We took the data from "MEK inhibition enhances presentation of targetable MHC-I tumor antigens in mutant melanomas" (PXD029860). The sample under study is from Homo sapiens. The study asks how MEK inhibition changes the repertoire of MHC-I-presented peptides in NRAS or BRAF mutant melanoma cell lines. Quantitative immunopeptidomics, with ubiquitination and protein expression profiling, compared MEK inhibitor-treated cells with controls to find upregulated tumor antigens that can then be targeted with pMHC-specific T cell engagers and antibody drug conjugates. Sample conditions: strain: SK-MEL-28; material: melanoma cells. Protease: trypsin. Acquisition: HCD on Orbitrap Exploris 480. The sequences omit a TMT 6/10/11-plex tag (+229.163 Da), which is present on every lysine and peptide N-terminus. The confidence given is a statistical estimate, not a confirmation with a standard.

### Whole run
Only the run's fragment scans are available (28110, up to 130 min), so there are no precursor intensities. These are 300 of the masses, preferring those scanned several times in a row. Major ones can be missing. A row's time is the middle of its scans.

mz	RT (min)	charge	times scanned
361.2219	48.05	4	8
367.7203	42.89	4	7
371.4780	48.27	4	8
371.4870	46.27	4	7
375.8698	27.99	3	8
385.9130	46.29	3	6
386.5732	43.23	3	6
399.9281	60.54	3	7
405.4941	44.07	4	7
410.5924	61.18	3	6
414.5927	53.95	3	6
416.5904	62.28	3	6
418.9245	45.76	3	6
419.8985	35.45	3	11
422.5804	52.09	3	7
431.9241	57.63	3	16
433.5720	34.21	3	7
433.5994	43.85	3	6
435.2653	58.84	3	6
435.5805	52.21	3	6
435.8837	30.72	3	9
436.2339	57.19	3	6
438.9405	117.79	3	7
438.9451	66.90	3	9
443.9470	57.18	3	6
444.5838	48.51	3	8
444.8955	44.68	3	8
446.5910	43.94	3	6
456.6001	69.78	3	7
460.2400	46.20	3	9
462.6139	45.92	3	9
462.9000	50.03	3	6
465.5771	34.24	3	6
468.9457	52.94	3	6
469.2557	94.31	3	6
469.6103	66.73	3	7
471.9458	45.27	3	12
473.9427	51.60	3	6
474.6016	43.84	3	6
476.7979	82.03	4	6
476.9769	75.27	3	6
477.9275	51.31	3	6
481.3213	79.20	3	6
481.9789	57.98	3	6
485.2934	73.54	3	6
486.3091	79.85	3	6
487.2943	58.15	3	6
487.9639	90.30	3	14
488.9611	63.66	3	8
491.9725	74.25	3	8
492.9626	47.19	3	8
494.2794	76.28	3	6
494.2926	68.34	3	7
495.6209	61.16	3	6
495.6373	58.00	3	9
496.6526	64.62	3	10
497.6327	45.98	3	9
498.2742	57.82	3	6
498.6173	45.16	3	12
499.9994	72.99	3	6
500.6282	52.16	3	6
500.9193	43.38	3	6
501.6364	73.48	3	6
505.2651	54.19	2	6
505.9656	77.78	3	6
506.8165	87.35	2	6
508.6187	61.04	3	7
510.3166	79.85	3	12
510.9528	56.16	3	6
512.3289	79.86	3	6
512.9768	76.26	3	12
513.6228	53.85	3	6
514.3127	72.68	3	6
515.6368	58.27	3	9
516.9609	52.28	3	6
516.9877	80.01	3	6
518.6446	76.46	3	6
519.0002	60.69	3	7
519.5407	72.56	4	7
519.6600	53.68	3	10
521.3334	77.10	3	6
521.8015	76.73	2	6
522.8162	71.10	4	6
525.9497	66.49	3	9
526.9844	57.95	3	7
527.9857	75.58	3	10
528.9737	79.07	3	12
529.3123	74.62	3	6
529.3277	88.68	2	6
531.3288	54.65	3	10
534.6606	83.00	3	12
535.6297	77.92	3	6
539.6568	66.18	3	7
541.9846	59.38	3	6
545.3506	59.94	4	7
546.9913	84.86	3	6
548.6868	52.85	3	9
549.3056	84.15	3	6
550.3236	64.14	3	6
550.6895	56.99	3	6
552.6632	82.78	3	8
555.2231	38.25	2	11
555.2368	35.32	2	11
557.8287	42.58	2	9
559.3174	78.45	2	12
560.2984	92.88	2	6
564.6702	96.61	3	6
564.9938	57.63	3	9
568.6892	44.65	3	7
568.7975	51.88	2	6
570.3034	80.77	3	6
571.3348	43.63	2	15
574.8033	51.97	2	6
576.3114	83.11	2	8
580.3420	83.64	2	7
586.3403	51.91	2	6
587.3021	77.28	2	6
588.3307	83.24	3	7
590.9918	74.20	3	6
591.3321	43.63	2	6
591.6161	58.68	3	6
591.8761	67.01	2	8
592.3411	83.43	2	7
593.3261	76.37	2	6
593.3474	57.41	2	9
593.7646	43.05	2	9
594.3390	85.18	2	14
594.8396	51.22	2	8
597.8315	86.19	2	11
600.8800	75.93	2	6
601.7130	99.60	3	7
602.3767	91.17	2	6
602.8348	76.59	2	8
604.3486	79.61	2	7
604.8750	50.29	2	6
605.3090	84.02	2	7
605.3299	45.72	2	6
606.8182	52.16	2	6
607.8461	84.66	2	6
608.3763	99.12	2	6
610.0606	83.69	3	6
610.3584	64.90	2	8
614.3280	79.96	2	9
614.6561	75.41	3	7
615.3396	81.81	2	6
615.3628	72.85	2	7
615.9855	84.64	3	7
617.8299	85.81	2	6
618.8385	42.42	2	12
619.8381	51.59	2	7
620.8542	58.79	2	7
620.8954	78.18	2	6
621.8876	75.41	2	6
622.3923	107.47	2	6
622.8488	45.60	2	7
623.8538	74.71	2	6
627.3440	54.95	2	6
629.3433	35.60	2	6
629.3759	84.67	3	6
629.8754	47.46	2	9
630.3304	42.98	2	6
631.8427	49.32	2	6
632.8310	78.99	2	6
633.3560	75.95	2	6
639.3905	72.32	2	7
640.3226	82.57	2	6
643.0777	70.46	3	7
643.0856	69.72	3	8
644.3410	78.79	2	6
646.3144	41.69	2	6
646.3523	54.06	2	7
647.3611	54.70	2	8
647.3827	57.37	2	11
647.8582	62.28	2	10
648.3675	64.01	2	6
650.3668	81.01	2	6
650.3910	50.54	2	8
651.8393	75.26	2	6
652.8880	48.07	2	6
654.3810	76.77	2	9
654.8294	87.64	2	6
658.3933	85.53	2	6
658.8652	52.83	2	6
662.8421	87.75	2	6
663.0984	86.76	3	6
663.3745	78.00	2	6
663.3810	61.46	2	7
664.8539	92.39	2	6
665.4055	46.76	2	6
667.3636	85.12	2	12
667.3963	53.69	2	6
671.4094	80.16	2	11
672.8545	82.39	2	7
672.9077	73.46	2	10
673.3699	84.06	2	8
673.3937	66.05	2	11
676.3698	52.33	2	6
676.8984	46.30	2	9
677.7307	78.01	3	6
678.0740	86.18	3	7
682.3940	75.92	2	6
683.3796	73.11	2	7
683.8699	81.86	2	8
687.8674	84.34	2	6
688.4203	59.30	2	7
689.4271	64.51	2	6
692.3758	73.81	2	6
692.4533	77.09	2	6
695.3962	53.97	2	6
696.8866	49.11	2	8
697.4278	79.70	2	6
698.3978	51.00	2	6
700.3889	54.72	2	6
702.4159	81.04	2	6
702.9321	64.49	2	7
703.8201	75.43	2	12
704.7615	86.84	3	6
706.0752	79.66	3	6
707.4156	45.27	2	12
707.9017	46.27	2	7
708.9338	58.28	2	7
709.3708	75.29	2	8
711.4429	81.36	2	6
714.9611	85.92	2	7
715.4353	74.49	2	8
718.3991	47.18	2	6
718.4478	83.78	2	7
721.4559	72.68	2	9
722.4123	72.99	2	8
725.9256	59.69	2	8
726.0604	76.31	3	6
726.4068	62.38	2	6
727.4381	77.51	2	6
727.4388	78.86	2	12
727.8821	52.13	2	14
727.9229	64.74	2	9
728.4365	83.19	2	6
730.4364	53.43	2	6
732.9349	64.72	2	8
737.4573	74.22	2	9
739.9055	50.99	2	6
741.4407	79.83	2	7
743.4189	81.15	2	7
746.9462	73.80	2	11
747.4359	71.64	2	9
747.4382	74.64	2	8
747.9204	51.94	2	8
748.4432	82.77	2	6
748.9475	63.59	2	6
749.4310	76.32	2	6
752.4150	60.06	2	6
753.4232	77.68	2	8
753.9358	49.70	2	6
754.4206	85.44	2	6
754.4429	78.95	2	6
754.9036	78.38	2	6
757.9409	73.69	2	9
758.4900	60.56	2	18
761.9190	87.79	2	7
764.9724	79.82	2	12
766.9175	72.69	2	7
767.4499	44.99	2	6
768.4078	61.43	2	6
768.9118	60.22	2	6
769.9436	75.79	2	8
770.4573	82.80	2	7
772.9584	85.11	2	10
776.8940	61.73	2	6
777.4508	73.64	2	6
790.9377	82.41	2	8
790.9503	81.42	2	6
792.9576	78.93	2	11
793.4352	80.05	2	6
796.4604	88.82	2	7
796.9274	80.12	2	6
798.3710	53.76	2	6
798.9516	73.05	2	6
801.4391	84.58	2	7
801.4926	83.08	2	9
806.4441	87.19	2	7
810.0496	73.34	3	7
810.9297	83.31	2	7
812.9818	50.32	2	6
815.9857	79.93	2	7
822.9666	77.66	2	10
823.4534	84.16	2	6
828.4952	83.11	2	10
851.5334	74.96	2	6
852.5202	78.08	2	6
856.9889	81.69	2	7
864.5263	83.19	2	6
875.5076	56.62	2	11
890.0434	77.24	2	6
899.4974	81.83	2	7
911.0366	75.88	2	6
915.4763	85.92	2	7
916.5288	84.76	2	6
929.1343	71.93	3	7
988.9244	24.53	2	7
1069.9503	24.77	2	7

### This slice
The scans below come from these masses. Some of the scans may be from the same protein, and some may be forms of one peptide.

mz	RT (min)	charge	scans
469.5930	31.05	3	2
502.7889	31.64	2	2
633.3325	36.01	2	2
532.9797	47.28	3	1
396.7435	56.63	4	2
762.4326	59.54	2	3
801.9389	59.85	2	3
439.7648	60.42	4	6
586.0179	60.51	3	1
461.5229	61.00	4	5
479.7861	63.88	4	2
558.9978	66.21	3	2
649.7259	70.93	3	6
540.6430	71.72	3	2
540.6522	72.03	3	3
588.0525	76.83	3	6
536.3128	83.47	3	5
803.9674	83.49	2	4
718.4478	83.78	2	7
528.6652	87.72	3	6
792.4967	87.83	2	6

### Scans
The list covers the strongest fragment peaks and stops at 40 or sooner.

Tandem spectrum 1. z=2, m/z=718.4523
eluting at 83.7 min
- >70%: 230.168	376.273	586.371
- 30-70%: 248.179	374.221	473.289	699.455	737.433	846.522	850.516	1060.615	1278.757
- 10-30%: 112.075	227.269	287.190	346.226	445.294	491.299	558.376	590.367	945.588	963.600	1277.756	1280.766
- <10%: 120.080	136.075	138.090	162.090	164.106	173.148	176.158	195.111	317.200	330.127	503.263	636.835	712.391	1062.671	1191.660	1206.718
Best candidate: GSVIIFVDK 0.99
Source protein: Probable ATP-dependent RNA helicase DDX46 (DDX46, Q7L014)
Assigned peaks: [(376.273, "y1+"), (491.299, "y2+"), (590.367, "y3+"), (737.433, "y4+"), (850.516, "y5+"), (963.600, "y6+"), (1062.671, "y7+"), (287.190, "b1+"), (374.221, "b2+"), (473.289, "b3+"), (586.371, "b4+"), (699.455, "b5+"), (846.522, "b6+"), (945.588, "b7+"), (1060.615, "b8+"), (346.226, "a2+"), (445.294, "a3+"), (558.376, "a4+"), (120.080, "imm(F)"), (230.168, "intact tag")]

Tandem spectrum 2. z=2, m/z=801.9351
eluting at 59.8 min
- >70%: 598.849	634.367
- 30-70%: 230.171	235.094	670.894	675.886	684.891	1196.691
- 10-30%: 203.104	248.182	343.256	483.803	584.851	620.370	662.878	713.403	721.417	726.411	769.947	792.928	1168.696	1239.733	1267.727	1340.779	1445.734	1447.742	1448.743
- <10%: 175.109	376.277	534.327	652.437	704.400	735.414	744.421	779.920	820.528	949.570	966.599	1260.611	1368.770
Best candidate: LIRGPAETEATTD 0.99
Source protein: Twinfilin-1 (TWF1, Q12792)
Assigned peaks: [(235.094, "y2+"), (1260.611, "y12+"), (343.256, "b1+"), (966.599, "b7+"), (483.803, "b7++"), (534.327, "b8++"), (1196.691, "b9+"), (598.849, "b9++"), (1267.727, "b10+"), (634.367, "b10++"), (1368.770, "b11+"), (684.891, "b11++"), (735.414, "b12++"), (652.437, "b4-NH3+"), (820.528, "b6-NH3+"), (949.570, "b7-NH3+"), (675.886, "b11-H2O++"), (726.411, "b12-H2O++"), (1168.696, "a9+"), (1239.733, "a10+"), (1340.779, "a11+"), (792.928, "parent-H2O++"), (175.109, "internal TT-CO"), (203.104, "internal TT"), (230.171, "intact tag")]

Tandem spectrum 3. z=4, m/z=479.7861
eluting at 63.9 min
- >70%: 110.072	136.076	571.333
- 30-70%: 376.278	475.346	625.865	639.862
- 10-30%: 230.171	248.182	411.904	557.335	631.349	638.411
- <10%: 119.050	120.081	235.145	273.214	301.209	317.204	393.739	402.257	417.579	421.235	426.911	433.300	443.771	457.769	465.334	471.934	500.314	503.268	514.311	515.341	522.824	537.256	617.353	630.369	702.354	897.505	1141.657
Best candidate: ATLDRQLNHYVK 0.99
Source protein: E3 SUMO-protein ligase NSE2 (NSMCE2, Q96MF7)
Assigned peaks: [(376.278, "y1+"), (475.346, "y2+"), (638.411, "y3+"), (301.209, "b1+"), (402.257, "b2+"), (515.341, "b3+"), (630.369, "b4+"), (393.739, "b5++"), (457.769, "b6++"), (514.311, "b7++"), (1141.657, "b8+"), (571.333, "b8++"), (639.862, "b9++"), (426.911, "b9+++"), (897.505, "b6-NH3+"), (631.349, "b9-NH3++"), (273.214, "a1+"), (110.072, "imm(H)"), (136.076, "imm(Y)"), (230.171, "intact tag")]

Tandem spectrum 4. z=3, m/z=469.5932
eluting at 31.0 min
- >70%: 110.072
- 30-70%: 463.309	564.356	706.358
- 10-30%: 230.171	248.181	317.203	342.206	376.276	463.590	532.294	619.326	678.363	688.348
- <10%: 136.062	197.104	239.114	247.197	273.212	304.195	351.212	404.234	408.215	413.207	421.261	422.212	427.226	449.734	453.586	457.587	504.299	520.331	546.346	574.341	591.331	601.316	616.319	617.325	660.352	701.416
Best candidate: SSQSSHTSK 0.99
Source protein: Period circadian protein homolog 1 (PER1, O15534)
Assigned peaks: [(376.276, "y1+"), (463.309, "y2+"), (564.356, "y3+"), (701.416, "y4+"), (351.212, "y4++"), (317.203, "b1+"), (404.234, "b2+"), (532.294, "b3+"), (619.326, "b4+"), (706.358, "b5+"), (422.212, "b6++"), (546.346, "y3-H2O+"), (342.206, "y4-H2O++"), (601.316, "b4-H2O+"), (688.348, "b5-H2O+"), (413.207, "b6-H2O++"), (504.299, "a3+"), (591.331, "a4+"), (678.363, "a5+"), (463.590, "parent-H2O+++"), (239.114, "internal HT"), (110.072, "imm(H)"), (230.171, "intact tag")]

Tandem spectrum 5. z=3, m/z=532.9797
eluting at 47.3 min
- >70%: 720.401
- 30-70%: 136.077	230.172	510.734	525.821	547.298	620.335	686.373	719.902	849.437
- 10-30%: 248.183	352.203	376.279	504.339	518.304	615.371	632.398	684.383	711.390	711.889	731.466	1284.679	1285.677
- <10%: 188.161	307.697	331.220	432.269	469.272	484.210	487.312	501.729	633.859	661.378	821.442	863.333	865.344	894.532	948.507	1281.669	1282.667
Best candidate: TTDRYVQQK 0.99
Source protein: Metastasis-associated protein MTA1 (MTA1, Q13330) (or a close relative)
Assigned peaks: [(376.279, "y1+"), (504.339, "y2+"), (632.398, "y3+"), (731.466, "y4+"), (894.532, "y5+"), (525.821, "y6++"), (633.859, "y8++"), (331.220, "b1+"), (432.269, "b2+"), (547.298, "b3+"), (352.203, "b4++"), (487.312, "y2-NH3+"), (615.371, "y3-NH3+"), (686.373, "b4-NH3+"), (849.437, "b5-NH3+"), (948.507, "b6-NH3+"), (136.077, "imm(Y)"), (230.172, "intact tag")]

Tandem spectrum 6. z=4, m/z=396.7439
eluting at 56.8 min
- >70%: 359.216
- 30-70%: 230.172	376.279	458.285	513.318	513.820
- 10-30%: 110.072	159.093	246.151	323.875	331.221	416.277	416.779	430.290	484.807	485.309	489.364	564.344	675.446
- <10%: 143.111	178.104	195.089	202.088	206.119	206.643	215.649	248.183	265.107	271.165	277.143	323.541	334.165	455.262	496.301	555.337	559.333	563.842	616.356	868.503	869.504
Best candidate: EVTGHRWLK 0.99
Source protein: Basigin (BSG, P35613)
Assigned peaks: [(376.279, "y1+"), (489.364, "y2+"), (675.446, "y3+"), (416.277, "y4++"), (484.807, "y5++"), (323.541, "y5+++"), (513.318, "y6++"), (563.842, "y7++"), (359.216, "b1+"), (458.285, "b2+"), (559.333, "b3+"), (616.356, "b4+"), (455.262, "b6++"), (331.221, "a1+"), (430.290, "a2+"), (195.089, "internal GH"), (110.072, "imm(H)"), (159.093, "imm(W)"), (230.172, "intact tag")]

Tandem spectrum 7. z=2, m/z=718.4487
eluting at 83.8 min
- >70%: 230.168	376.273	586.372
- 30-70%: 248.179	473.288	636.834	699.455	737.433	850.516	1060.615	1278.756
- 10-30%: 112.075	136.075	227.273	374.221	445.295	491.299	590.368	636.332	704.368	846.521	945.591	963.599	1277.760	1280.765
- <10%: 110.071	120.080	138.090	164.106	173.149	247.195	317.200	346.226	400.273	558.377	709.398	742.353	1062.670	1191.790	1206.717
The same precursor as scan 1 and at about the same time. Shared peaks include that scan's b8+, y1+, y2+, y3+, y4+, y5+, y6+ and y7+.
Best candidate: GSVIIFVDK 0.99
Source protein: Probable ATP-dependent RNA helicase DDX46 (DDX46, Q7L014)
Assigned peaks: [(376.273, "y1+"), (491.299, "y2+"), (590.368, "y3+"), (737.433, "y4+"), (850.516, "y5+"), (963.599, "y6+"), (1062.670, "y7+"), (374.221, "b2+"), (473.288, "b3+"), (586.372, "b4+"), (699.455, "b5+"), (846.521, "b6+"), (945.591, "b7+"), (1060.615, "b8+"), (346.226, "a2+"), (445.295, "a3+"), (558.377, "a4+"), (120.080, "imm(F)"), (230.168, "intact tag")]

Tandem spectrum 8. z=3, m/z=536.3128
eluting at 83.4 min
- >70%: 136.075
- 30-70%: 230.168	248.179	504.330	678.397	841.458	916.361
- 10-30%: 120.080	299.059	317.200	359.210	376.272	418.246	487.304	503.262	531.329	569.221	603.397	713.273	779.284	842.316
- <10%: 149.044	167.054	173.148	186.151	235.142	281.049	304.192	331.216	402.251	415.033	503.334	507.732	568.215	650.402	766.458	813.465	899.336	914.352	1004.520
Best candidate: STIFYYVQK 0.99
Source protein: E3 ubiquitin-protein ligase HECTD1 (HECTD1, Q9ULT8)
Assigned peaks: [(376.272, "y1+"), (504.330, "y2+"), (603.397, "y3+"), (766.458, "y4+"), (317.200, "b1+"), (418.246, "b2+"), (531.329, "b3+"), (678.397, "b4+"), (841.458, "b5+"), (1004.520, "b6+"), (487.304, "y2-NH3+"), (503.334, "a3+"), (650.402, "a4+"), (813.465, "a5+"), (120.080, "imm(F)"), (136.075, "imm(Y)"), (230.168, "intact tag")]

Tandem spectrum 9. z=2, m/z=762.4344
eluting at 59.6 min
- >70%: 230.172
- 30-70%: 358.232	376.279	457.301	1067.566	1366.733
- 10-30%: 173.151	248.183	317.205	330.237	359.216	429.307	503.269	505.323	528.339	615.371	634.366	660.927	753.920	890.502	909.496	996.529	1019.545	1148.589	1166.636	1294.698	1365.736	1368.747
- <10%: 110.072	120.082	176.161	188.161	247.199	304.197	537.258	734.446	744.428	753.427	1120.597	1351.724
Best candidate: QVASFQEEK 0.99
Source protein: Catenin alpha-1 (CTNNA1, P35221)
Assigned peaks: [(376.279, "y1+"), (505.323, "y2+"), (634.366, "y3+"), (909.496, "y5+"), (996.529, "y6+"), (1067.566, "y7+"), (1166.636, "y8+"), (358.232, "b1+"), (457.301, "b2+"), (528.339, "b3+"), (615.371, "b4+"), (890.502, "b6+"), (1019.545, "b7+"), (1148.589, "b8+"), (744.428, "b5-H2O+"), (330.237, "a1+"), (429.307, "a2+"), (1120.597, "a8+"), (753.427, "parent-H2O++"), (753.920, "parent-NH3++"), (120.082, "imm(F)"), (230.172, "intact tag")]

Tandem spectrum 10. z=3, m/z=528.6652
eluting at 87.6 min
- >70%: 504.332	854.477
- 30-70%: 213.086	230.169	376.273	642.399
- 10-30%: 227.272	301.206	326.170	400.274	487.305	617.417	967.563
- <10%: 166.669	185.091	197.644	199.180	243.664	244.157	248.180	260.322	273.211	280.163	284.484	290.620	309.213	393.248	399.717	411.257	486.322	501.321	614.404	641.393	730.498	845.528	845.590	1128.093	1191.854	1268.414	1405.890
Best candidate: AVEIPDLIQK 0.99
Source protein: Ubiquitin-fold modifier-conjugating enzyme 1 (UFC1, Q9Y3C8)
Assigned peaks: [(376.273, "y1+"), (504.332, "y2+"), (617.417, "y3+"), (309.213, "y3++"), (730.498, "y4+"), (845.528, "y5+"), (301.206, "b1+"), (400.274, "b2+"), (642.399, "b4+"), (854.477, "b6+"), (967.563, "b7+"), (486.322, "y2-H2O+"), (487.305, "y2-NH3+"), (244.157, "y2-NH3++"), (273.211, "a1+"), (501.321, "a3+"), (614.404, "a4+"), (185.091, "internal PD-CO"), (213.086, "internal PD"), (326.170, "internal IPD"), (230.169, "intact tag")]

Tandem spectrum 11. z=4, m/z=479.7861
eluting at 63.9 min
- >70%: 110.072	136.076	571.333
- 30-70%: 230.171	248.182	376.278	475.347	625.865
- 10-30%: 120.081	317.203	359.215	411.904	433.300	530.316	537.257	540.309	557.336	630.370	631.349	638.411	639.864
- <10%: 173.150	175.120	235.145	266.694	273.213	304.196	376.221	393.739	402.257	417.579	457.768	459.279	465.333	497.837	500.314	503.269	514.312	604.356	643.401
Same precursor as scan 3 and at about the same time. Recurring here: scan 3's b5++, b6++, b7++, b8++, b9++, y1+, y2+ and y3+.
Best candidate: ATLDRQLNHYVK 0.99
Source protein: E3 SUMO-protein ligase NSE2 (NSMCE2, Q96MF7)
Assigned peaks: [(376.278, "y1+"), (475.347, "y2+"), (638.411, "y3+"), (402.257, "b2+"), (630.370, "b4+"), (393.739, "b5++"), (457.768, "b6++"), (514.312, "b7++"), (571.333, "b8++"), (639.864, "b9++"), (631.349, "b9-NH3++"), (273.213, "a1+"), (110.072, "imm(H)"), (136.076, "imm(Y)"), (230.171, "intact tag")]

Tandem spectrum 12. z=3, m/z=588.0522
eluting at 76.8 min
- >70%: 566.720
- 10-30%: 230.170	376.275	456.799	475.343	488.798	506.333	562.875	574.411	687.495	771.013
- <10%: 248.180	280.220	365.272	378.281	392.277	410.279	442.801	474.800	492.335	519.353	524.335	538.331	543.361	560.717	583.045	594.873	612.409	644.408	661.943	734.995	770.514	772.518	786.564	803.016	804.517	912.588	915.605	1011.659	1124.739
Best candidate: KM[+15.9949]LEVLVVK 0.99
Source protein: Transient receptor potential cation channel subfamily M member 2 (TRPM2, O94759)
Assigned peaks: [(376.275, "y1+"), (475.343, "y2+"), (574.411, "y3+"), (687.495, "y4+"), (786.564, "y5+"), (915.605, "y6+"), (488.798, "b4++"), (538.331, "b5++"), (594.873, "b6++"), (644.408, "b7++"), (1011.659, "y7-NH3+"), (506.333, "y7-NH3++"), (912.588, "b4-CH4SO+"), (1124.739, "b6-CH4SO+"), (566.720, "parent-CH4SO+++"), (230.170, "intact tag")]

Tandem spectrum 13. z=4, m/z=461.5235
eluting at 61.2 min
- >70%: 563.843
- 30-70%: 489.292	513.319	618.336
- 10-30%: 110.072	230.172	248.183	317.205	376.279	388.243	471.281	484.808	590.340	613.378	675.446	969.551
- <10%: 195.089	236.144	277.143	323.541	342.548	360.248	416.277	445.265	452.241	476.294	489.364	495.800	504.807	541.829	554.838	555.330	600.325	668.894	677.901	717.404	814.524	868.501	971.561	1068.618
Relative to scan 6, the neutral mass is about 259.12 Da heavier. Recurring here: that scan's y1+, y2+, y3+, y4++, y5++, y5+++, y6++ and y7++. Moved by the same mass: that scan's b1+ to 618.336 (b4+ here), b2+ to 717.404 (b5+ here).
Best candidate: SATEVTGHRWLK 0.99
Source protein: Basigin (BSG, P35613)
Assigned peaks: [(376.279, "y1+"), (489.364, "y2+"), (675.446, "y3+"), (416.277, "y4++"), (484.808, "y5++"), (323.541, "y5+++"), (513.319, "y6++"), (342.548, "y6+++"), (563.843, "y7++"), (613.378, "y8++"), (677.901, "y9++"), (317.205, "b1+"), (388.243, "b2+"), (489.292, "b3+"), (618.336, "b4+"), (717.404, "b5+"), (452.241, "b10+++"), (814.524, "y4-NH3+"), (476.294, "y5-NH3++"), (504.807, "y6-NH3++"), (554.838, "y7-H2O++"), (555.330, "y7-NH3++"), (668.894, "y9-H2O++"), (471.281, "b3-H2O+"), (600.325, "b4-H2O+"), (360.248, "a2+"), (590.340, "a4+"), (195.089, "internal GH"), (110.072, "imm(H)"), (230.172, "intact tag")]

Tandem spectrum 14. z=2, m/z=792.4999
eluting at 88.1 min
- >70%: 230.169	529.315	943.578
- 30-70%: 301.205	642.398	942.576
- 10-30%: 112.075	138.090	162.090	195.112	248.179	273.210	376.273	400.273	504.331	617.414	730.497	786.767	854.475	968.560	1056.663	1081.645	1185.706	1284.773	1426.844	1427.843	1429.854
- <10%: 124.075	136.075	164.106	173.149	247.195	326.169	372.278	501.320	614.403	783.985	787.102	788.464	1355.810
The same neutral mass as scan 10, at another charge. Recurring here: that scan's b1+, b2+, b4+, b6+, y1+, y2+, y3+ and y4+.
Best candidate: AVEIPDLIQK 0.99
Source protein: Ubiquitin-fold modifier-conjugating enzyme 1 (UFC1, Q9Y3C8)
Assigned peaks: [(376.273, "y1+"), (504.331, "y2+"), (617.414, "y3+"), (730.497, "y4+"), (942.576, "y6+"), (301.205, "b1+"), (400.273, "b2+"), (529.315, "b3+"), (642.398, "b4+"), (854.475, "b6+"), (273.210, "a1+"), (372.278, "a2+"), (501.320, "a3+"), (614.403, "a4+"), (326.169, "internal IPD"), (230.169, "intact tag")]

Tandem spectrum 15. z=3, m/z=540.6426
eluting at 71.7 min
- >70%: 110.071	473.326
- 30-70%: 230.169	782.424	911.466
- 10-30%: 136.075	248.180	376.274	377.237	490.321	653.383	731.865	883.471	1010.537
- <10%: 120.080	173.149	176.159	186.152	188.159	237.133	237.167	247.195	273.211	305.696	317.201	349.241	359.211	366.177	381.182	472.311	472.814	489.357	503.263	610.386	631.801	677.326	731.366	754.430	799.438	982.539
Best candidate: FLYEEVHPK 0.99
Source protein: Twinfilin-1 (TWF1, Q12792)
Assigned peaks: [(376.274, "y1+"), (473.326, "y2+"), (237.167, "y2++"), (610.386, "y3+"), (305.696, "y3++"), (377.237, "b1+"), (490.321, "b2+"), (653.383, "b3+"), (782.424, "b4+"), (911.466, "b5+"), (1010.537, "b6+"), (472.311, "b2-H2O+"), (349.241, "a1+"), (754.430, "a4+"), (883.471, "a5+"), (982.539, "a6+"), (237.133, "internal VH"), (366.177, "internal EVH"), (110.071, "imm(H)"), (120.080, "imm(F)"), (136.075, "imm(Y)"), (230.169, "intact tag")]

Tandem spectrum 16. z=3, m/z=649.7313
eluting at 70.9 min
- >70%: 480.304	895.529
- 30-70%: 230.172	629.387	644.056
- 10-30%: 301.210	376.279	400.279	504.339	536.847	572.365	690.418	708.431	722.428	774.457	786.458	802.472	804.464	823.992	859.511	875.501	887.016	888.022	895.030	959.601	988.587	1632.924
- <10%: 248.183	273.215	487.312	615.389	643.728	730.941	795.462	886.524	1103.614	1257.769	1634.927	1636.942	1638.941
Best candidate: AVSKDIANWQK 0.99
Source protein: Pre-mRNA-processing factor 6 (PRPF6, O94906)
Assigned peaks: [(376.279, "y1+"), (504.339, "y2+"), (690.418, "y3+"), (804.464, "y4+"), (875.501, "y5+"), (988.587, "y6+"), (1103.614, "y7+"), (730.941, "y8++"), (774.457, "y9++"), (823.992, "y10++"), (301.210, "b1+"), (400.279, "b2+"), (487.312, "b3+"), (959.601, "b5+"), (480.304, "b5++"), (536.847, "b6++"), (572.365, "b7++"), (1257.769, "b8+"), (629.387, "b8++"), (722.428, "b9++"), (786.458, "b10++"), (273.215, "a1+"), (643.728, "parent-H2O+++"), (644.056, "parent-NH3+++"), (230.172, "intact tag")]

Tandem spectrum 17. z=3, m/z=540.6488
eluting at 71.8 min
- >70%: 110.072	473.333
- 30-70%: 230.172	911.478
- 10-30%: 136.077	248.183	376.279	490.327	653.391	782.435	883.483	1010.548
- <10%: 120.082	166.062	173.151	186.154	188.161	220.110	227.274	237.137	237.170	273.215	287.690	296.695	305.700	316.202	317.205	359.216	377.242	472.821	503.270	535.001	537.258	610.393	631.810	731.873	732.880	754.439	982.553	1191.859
Same precursor as scan 15 and at about the same time. The peaks in common include scan 15's b4+, b5+, b6+, y1+, y2+, y2++, y3+ and y3++.
Best candidate: FLYEEVHPK 0.99
Source protein: Twinfilin-1 (TWF1, Q12792)
Assigned peaks: [(376.279, "y1+"), (473.333, "y2+"), (237.170, "y2++"), (610.393, "y3+"), (305.700, "y3++"), (377.242, "b1+"), (490.327, "b2+"), (653.391, "b3+"), (782.435, "b4+"), (911.478, "b5+"), (1010.548, "b6+"), (754.439, "a4+"), (883.483, "a5+"), (982.553, "a6+"), (237.137, "internal VH"), (110.072, "imm(H)"), (120.082, "imm(F)"), (136.077, "imm(Y)"), (230.172, "intact tag")]

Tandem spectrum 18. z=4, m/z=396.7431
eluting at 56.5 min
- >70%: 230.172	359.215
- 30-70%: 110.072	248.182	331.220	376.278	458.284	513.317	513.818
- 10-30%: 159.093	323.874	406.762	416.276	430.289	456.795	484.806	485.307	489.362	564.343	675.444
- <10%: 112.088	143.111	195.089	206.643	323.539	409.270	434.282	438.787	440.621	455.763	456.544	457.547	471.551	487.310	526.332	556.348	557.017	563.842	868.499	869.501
The same precursor as scan 6 and at about the same time. The peaks in common include that scan's y1+, y2+, y3+, y4++, y5++, y5+++, y6++ and y7++.
Best candidate: EVTGHRWLK 0.99
Source protein: Basigin (BSG, P35613)
Assigned peaks: [(376.278, "y1+"), (489.362, "y2+"), (675.444, "y3+"), (416.276, "y4++"), (484.806, "y5++"), (323.539, "y5+++"), (513.317, "y6++"), (563.842, "y7++"), (359.215, "b1+"), (458.284, "b2+"), (331.220, "a1+"), (430.289, "a2+"), (195.089, "internal GH"), (110.072, "imm(H)"), (112.088, "imm(R-NH3)"), (159.093, "imm(W)"), (230.172, "intact tag")]

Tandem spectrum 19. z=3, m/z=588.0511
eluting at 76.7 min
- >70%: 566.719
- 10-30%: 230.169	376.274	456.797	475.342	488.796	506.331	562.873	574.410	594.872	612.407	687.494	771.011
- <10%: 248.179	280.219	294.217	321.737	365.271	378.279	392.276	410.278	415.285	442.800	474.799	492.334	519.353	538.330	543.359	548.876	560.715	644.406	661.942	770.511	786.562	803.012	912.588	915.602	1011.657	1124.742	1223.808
The same precursor as scan 12 and at about the same time. Shared peaks include scan 12's b6++, b7++, y1+, y2+, y3+, y4+, y5+ and y6+.
Best candidate: KM[+15.9949]LEVLVVK 0.99
Source protein: Transient receptor potential cation channel subfamily M member 2 (TRPM2, O94759)
Assigned peaks: [(376.274, "y1+"), (475.342, "y2+"), (574.410, "y3+"), (687.494, "y4+"), (786.562, "y5+"), (915.602, "y6+"), (294.217, "b1++"), (488.796, "b4++"), (538.330, "b5++"), (594.872, "b6++"), (644.406, "b7++"), (1011.657, "y7-NH3+"), (506.331, "y7-NH3++"), (912.588, "b4-CH4SO+"), (1124.742, "b6-CH4SO+"), (1223.808, "b7-CH4SO+"), (566.719, "parent-CH4SO+++"), (230.169, "intact tag")]

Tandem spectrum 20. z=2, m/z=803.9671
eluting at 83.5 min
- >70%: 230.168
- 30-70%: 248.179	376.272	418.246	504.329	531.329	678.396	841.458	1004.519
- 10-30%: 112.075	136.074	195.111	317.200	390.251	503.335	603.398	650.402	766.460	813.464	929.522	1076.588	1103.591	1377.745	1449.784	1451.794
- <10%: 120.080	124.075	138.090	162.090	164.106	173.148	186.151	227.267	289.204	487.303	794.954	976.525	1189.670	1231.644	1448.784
The same neutral mass as scan 8, in a different charge state and at about the same time. Recurring here: that scan's b3+, b4+, b5+, b6+, y1+, y2+, y3+ and y4+.
Best candidate: STIFYYVQK 0.99
Source protein: E3 ubiquitin-protein ligase HECTD1 (HECTD1, Q9ULT8)
Assigned peaks: [(376.272, "y1+"), (504.329, "y2+"), (603.398, "y3+"), (766.460, "y4+"), (929.522, "y5+"), (1076.588, "y6+"), (1189.670, "y7+"), (317.200, "b1+"), (418.246, "b2+"), (531.329, "b3+"), (678.396, "b4+"), (841.458, "b5+"), (1004.519, "b6+"), (1103.591, "b7+"), (1231.644, "b8+"), (487.303, "y2-NH3+"), (289.204, "a1+"), (390.251, "a2+"), (503.335, "a3+"), (650.402, "a4+"), (813.464, "a5+"), (976.525, "a6+"), (794.954, "parent-H2O++"), (120.080, "imm(F)"), (136.074, "imm(Y)"), (230.168, "intact tag")]

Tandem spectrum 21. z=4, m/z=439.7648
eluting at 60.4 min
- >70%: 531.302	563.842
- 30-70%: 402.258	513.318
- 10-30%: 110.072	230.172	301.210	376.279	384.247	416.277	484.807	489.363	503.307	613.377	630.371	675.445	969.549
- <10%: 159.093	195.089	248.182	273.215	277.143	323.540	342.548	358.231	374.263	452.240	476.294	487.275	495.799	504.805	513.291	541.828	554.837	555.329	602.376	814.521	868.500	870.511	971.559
Relative to scan 13, the neutral mass is about 87.03 Da lighter. The peaks in common include that scan's y3+, y4++, y5++, y5+++, y6++, y6+++, y7++ and y8++. Moved by the same mass: that scan's b2+ to 301.210 (b1+ here), b3+ to 402.258 (b2+ here), b4+ to 531.302 (b3+ here), b5+ to 630.371 (b4+ here).
Best candidate: ATEVTGHRWLK 0.99
Source protein: Basigin (BSG, P35613)
Assigned peaks: [(376.279, "y1+"), (489.363, "y2+"), (675.445, "y3+"), (416.277, "y4++"), (484.807, "y5++"), (323.540, "y5+++"), (513.318, "y6++"), (342.548, "y6+++"), (563.842, "y7++"), (613.377, "y8++"), (301.210, "b1+"), (402.258, "b2+"), (531.302, "b3+"), (630.371, "b4+"), (814.521, "y4-NH3+"), (476.294, "y5-NH3++"), (504.805, "y6-NH3++"), (554.837, "y7-H2O++"), (555.329, "y7-NH3++"), (384.247, "b2-H2O+"), (513.291, "b3-H2O+"), (273.215, "a1+"), (374.263, "a2+"), (503.307, "a3+"), (602.376, "a4+"), (195.089, "internal GH"), (452.240, "internal TGHR"), (110.072, "imm(H)"), (159.093, "imm(W)"), (230.172, "intact tag")]

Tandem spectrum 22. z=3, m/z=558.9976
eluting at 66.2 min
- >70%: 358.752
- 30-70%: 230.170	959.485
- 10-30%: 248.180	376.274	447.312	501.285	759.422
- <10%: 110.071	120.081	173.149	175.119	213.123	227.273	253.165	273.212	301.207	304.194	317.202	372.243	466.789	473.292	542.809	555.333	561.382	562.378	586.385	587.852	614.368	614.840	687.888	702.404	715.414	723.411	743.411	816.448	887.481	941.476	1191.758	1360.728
Best candidate: AAELETDIRAK 0.99
Source protein: Pre-mRNA-processing factor 6 (PRPF6, O94906)
Assigned peaks: [(376.274, "y1+"), (447.312, "y2+"), (358.752, "y4++"), (466.789, "y6++"), (587.852, "y8++"), (687.888, "y10++"), (301.207, "b1+"), (372.243, "b2+"), (501.285, "b3+"), (614.368, "b4+"), (743.411, "b5+"), (959.485, "b7+"), (614.840, "b9++"), (586.385, "y3-NH3+"), (941.476, "b7-H2O+"), (273.212, "a1+"), (473.292, "a3+"), (715.414, "a5+"), (230.170, "intact tag")]

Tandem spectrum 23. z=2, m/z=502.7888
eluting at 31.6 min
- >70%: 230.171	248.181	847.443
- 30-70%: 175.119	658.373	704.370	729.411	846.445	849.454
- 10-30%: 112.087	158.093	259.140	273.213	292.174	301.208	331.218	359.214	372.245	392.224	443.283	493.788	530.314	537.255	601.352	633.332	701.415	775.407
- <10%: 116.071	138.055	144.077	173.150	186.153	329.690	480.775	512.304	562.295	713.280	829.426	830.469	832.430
Best candidate: AAASAGATR 0.98
Source protein: ER membrane protein complex subunit 10 (EMC10, Q5UCC4)
Assigned peaks: [(175.119, "y1+"), (562.295, "y6+"), (633.332, "y7+"), (704.370, "y8+"), (301.208, "b1+"), (372.245, "b2+"), (443.283, "b3+"), (530.314, "b4+"), (601.352, "b5+"), (658.373, "b6+"), (729.411, "b7+"), (158.093, "y1-NH3+"), (259.140, "y2-NH3+"), (512.304, "b4-H2O+"), (273.213, "a1+"), (701.415, "a7+"), (493.788, "parent-H2O++"), (112.087, "imm(R-NH3)"), (230.171, "intact tag")]

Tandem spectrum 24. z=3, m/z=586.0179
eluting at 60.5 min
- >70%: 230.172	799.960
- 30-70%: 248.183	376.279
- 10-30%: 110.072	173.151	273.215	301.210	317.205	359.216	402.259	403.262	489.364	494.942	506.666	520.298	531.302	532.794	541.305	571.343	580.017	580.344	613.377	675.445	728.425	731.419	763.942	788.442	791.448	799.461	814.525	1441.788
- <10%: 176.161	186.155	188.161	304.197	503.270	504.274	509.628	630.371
The same neutral mass as scan 21, in a different charge state and at about the same time. The peaks in common include scan 21's b1+, b2+, b3+, b4+, y1+, y2+, y3+ and y8++.
Best candidate: ATEVTGHRWLK 0.99
Source protein: Basigin (BSG, P35613)
Assigned peaks: [(376.279, "y1+"), (489.364, "y2+"), (675.445, "y3+"), (613.377, "y8++"), (728.425, "y10++"), (301.210, "b1+"), (402.259, "b2+"), (531.302, "b3+"), (630.371, "b4+"), (731.419, "b5+"), (788.442, "b6+"), (541.305, "b8++"), (814.525, "y4-NH3+"), (532.794, "b8-NH3++"), (273.215, "a1+"), (580.017, "parent-H2O+++"), (580.344, "parent-NH3+++"), (110.072, "imm(H)"), (230.172, "intact tag")]

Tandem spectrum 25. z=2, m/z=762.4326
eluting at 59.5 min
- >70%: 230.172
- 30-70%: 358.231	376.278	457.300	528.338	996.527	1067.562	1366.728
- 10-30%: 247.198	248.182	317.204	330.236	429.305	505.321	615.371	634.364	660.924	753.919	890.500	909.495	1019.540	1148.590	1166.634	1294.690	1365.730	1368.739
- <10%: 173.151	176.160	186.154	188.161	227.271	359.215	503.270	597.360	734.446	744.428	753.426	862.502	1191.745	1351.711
Same precursor as scan 9 and at about the same time. Recurring here: that scan's b8+, y1+, y2+, y3+, y5+, y6+, y7+ and y8+.
Best candidate: QVASFQEEK 0.99
Source protein: Catenin alpha-1 (CTNNA1, P35221)
Assigned peaks: [(376.278, "y1+"), (505.321, "y2+"), (634.364, "y3+"), (909.495, "y5+"), (996.527, "y6+"), (1067.562, "y7+"), (1166.634, "y8+"), (358.231, "b1+"), (457.300, "b2+"), (528.338, "b3+"), (615.371, "b4+"), (890.500, "b6+"), (1019.540, "b7+"), (1148.590, "b8+"), (597.360, "b4-H2O+"), (744.428, "b5-H2O+"), (330.236, "a1+"), (429.305, "a2+"), (862.502, "a6+"), (753.426, "parent-H2O++"), (753.919, "parent-NH3++"), (230.172, "intact tag")]

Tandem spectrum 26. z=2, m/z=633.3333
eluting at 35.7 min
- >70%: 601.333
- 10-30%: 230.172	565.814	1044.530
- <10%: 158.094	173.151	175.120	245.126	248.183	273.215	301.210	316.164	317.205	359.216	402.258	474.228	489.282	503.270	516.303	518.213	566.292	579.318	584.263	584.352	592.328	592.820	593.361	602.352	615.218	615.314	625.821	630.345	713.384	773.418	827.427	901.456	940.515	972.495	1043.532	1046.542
Best candidate: ATNNM[+15.9949]NLSR 0.90
Source protein: E3 ubiquitin-protein ligase HECTD1 (HECTD1, Q9ULT8)
Assigned peaks: [(175.120, "y1+"), (489.282, "y4+"), (301.210, "b1+"), (402.258, "b2+"), (516.303, "b3+"), (630.345, "b4+"), (158.094, "y1-NH3+"), (245.126, "y2-NH3+"), (901.456, "y8-CH4SO+"), (474.228, "y8-H2O++"), (713.384, "b5-CH4SO+"), (827.427, "b6-CH4SO+"), (940.515, "b7-CH4SO+"), (273.215, "a1+"), (602.352, "a4+"), (601.333, "parent-CH4SO++"), (230.172, "intact tag")]

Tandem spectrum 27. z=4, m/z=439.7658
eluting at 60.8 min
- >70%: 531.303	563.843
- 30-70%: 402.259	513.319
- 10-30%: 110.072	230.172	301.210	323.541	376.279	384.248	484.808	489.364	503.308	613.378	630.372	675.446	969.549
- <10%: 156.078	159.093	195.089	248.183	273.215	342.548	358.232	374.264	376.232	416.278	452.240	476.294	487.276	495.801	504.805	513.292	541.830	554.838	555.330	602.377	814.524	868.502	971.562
The same neutral mass as scan 24, in a different charge state and at about the same time. Recurring here: that scan's b1+, b2+, b3+, b4+, y1+, y2+, y3+ and y8++.
Best candidate: ATEVTGHRWLK 0.99
Source protein: Basigin (BSG, P35613)
Assigned peaks: [(376.279, "y1+"), (489.364, "y2+"), (675.446, "y3+"), (416.278, "y4++"), (484.808, "y5++"), (323.541, "y5+++"), (513.319, "y6++"), (342.548, "y6+++"), (563.843, "y7++"), (376.232, "y7+++"), (613.378, "y8++"), (301.210, "b1+"), (402.259, "b2+"), (531.303, "b3+"), (630.372, "b4+"), (814.524, "y4-NH3+"), (476.294, "y5-NH3++"), (504.805, "y6-NH3++"), (554.838, "y7-H2O++"), (555.330, "y7-NH3++"), (384.248, "b2-H2O+"), (513.292, "b3-H2O+"), (273.215, "a1+"), (374.264, "a2+"), (503.308, "a3+"), (602.377, "a4+"), (195.089, "internal GH"), (452.240, "internal TGHR"), (110.072, "imm(H)"), (159.093, "imm(W)"), (230.172, "intact tag")]

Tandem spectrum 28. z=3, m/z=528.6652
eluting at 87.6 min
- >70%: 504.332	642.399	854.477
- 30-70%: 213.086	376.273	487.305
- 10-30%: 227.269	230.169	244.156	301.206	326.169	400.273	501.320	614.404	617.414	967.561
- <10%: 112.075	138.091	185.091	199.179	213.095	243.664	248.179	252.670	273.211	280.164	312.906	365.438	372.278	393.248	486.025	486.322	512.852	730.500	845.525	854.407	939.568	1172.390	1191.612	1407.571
The same precursor as scan 10 and at about the same time. Shared peaks include scan 10's b4+, b6+, b7+, y1+, y2+, y3+, y4+ and y5+.
Best candidate: AVEIPDLIQK 0.99
Source protein: Ubiquitin-fold modifier-conjugating enzyme 1 (UFC1, Q9Y3C8)
Assigned peaks: [(376.273, "y1+"), (504.332, "y2+"), (252.670, "y2++"), (617.414, "y3+"), (730.500, "y4+"), (845.525, "y5+"), (301.206, "b1+"), (400.273, "b2+"), (642.399, "b4+"), (854.477, "b6+"), (967.561, "b7+"), (486.322, "y2-H2O+"), (487.305, "y2-NH3+"), (244.156, "y2-NH3++"), (273.211, "a1+"), (372.278, "a2+"), (501.320, "a3+"), (614.404, "a4+"), (939.568, "a7+"), (185.091, "internal PD-CO"), (213.086, "internal PD"), (326.169, "internal IPD"), (230.169, "intact tag")]

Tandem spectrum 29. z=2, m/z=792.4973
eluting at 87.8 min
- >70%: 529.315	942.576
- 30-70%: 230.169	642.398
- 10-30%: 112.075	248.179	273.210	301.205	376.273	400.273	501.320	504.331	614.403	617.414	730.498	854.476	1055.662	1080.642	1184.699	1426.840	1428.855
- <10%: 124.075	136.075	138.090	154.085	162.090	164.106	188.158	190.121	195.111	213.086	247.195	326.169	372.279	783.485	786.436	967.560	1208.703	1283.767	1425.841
Same precursor as scan 14 and at about the same time. Shared peaks include that scan's b3+, b4+, b6+, y1+, y2+, y3+, y4+ and y6+.
Best candidate: AVEIPDLIQK 0.99
Source protein: Ubiquitin-fold modifier-conjugating enzyme 1 (UFC1, Q9Y3C8)
Assigned peaks: [(376.273, "y1+"), (504.331, "y2+"), (617.414, "y3+"), (730.498, "y4+"), (942.576, "y6+"), (1055.662, "y7+"), (1184.699, "y8+"), (1283.767, "y9+"), (301.205, "b1+"), (400.273, "b2+"), (529.315, "b3+"), (642.398, "b4+"), (854.476, "b6+"), (967.560, "b7+"), (1080.642, "b8+"), (1208.703, "b9+"), (273.210, "a1+"), (372.279, "a2+"), (501.320, "a3+"), (614.403, "a4+"), (783.485, "parent-H2O++"), (213.086, "internal PD"), (326.169, "internal IPD"), (230.169, "intact tag")]

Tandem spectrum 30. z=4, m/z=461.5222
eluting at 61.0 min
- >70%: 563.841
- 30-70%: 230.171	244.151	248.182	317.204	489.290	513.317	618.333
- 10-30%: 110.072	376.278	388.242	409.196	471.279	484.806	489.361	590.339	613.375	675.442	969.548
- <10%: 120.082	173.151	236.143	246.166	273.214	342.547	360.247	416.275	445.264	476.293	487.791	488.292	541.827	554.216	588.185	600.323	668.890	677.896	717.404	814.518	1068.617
Same precursor as scan 13 and at about the same time. The peaks in common include that scan's y3+, y4++, y5++, y6++, y6+++, y7++, y8++ and y9++.
Best candidate: SATEVTGHRWLK 0.99
Source protein: Basigin (BSG, P35613)
Assigned peaks: [(376.278, "y1+"), (489.361, "y2+"), (675.442, "y3+"), (416.275, "y4++"), (484.806, "y5++"), (513.317, "y6++"), (342.547, "y6+++"), (563.841, "y7++"), (613.375, "y8++"), (677.896, "y9++"), (317.204, "b1+"), (388.242, "b2+"), (489.290, "b3+"), (618.333, "b4+"), (717.404, "b5+"), (814.518, "y4-NH3+"), (476.293, "y5-NH3++"), (668.890, "y9-H2O++"), (471.279, "b3-H2O+"), (600.323, "b4-H2O+"), (360.247, "a2+"), (590.339, "a4+"), (110.072, "imm(H)"), (230.171, "intact tag")]

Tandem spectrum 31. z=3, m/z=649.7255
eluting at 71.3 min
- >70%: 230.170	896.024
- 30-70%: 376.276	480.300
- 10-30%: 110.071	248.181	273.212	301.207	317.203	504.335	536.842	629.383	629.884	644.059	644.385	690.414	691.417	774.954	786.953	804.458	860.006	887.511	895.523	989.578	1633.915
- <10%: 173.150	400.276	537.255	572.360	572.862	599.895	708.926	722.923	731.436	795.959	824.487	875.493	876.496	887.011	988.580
The same precursor as scan 16 and at about the same time. Recurring here: that scan's b7++, b8++, y1+, y2+, y3+, y4+, y5+ and y6+.
Best candidate: AVSKDIANWQK 0.99
Source protein: Pre-mRNA-processing factor 6 (PRPF6, O94906)
Assigned peaks: [(376.276, "y1+"), (504.335, "y2+"), (690.414, "y3+"), (804.458, "y4+"), (875.493, "y5+"), (988.580, "y6+"), (301.207, "b1+"), (400.276, "b2+"), (480.300, "b5++"), (536.842, "b6++"), (572.360, "b7++"), (629.383, "b8++"), (273.212, "a1+"), (230.170, "intact tag"), (572.862, "b7++ isotope"), (629.884, "b8++ isotope"), (876.496, "y5+ isotope")]

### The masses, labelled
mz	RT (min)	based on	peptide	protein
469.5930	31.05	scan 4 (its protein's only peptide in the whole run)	SSQSSHTSK	PER1 (rests on one peptide)
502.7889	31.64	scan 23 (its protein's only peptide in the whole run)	AAASAGATR	EMC10 (rests on one peptide)
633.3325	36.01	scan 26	ATNNM[+15.9949]NLSR	HECTD1
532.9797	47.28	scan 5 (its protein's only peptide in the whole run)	TTDRYVQQK	MTA1 (or a close relative) (rests on one peptide)
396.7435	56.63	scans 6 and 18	EVTGHRWLK	BSG
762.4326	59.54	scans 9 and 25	QVASFQEEK	CTNNA1
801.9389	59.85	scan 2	LIRGPAETEATTD	TWF1
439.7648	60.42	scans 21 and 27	ATEVTGHRWLK	BSG
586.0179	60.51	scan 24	ATEVTGHRWLK	BSG
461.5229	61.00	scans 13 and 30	SATEVTGHRWLK	BSG
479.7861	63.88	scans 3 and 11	ATLDRQLNHYVK	NSMCE2
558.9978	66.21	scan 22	AAELETDIRAK	PRPF6
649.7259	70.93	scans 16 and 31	AVSKDIANWQK	PRPF6
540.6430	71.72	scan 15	FLYEEVHPK	TWF1
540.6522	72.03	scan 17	FLYEEVHPK	TWF1
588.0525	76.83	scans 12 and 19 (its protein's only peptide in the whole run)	KM[+15.9949]LEVLVVK	TRPM2 (rests on one peptide)
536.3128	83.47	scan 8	STIFYYVQK	HECTD1
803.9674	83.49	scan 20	STIFYYVQK	HECTD1
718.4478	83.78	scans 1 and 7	GSVIIFVDK	DDX46
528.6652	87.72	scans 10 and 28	AVEIPDLIQK	UFC1
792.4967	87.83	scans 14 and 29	AVEIPDLIQK	UFC1

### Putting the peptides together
- Scans 2, 15 and 17: 2 peptides of Twinfilin-1 (TWF1, Q12792). These scans cover residues 307-315 and 338-350 of its 350 residues.
- Scans 6, 13, 18, 21, 24, 27 and 30: 3 peptides of Basigin (BSG, P35613). These scans cover residues 162-173 of its 385 residues.
- Scans 8, 20 and 26: 2 peptides of E3 ubiquitin-protein ligase HECTD1 (HECTD1, Q9ULT8). These scans cover residues 1560-1568 and 1841-1849 of its 2610 residues.
- Scans 16, 22 and 31: 2 peptides of Pre-mRNA-processing factor 6 (PRPF6, O94906). These scans cover residues 379-389 and 914-924 of its 941 residues.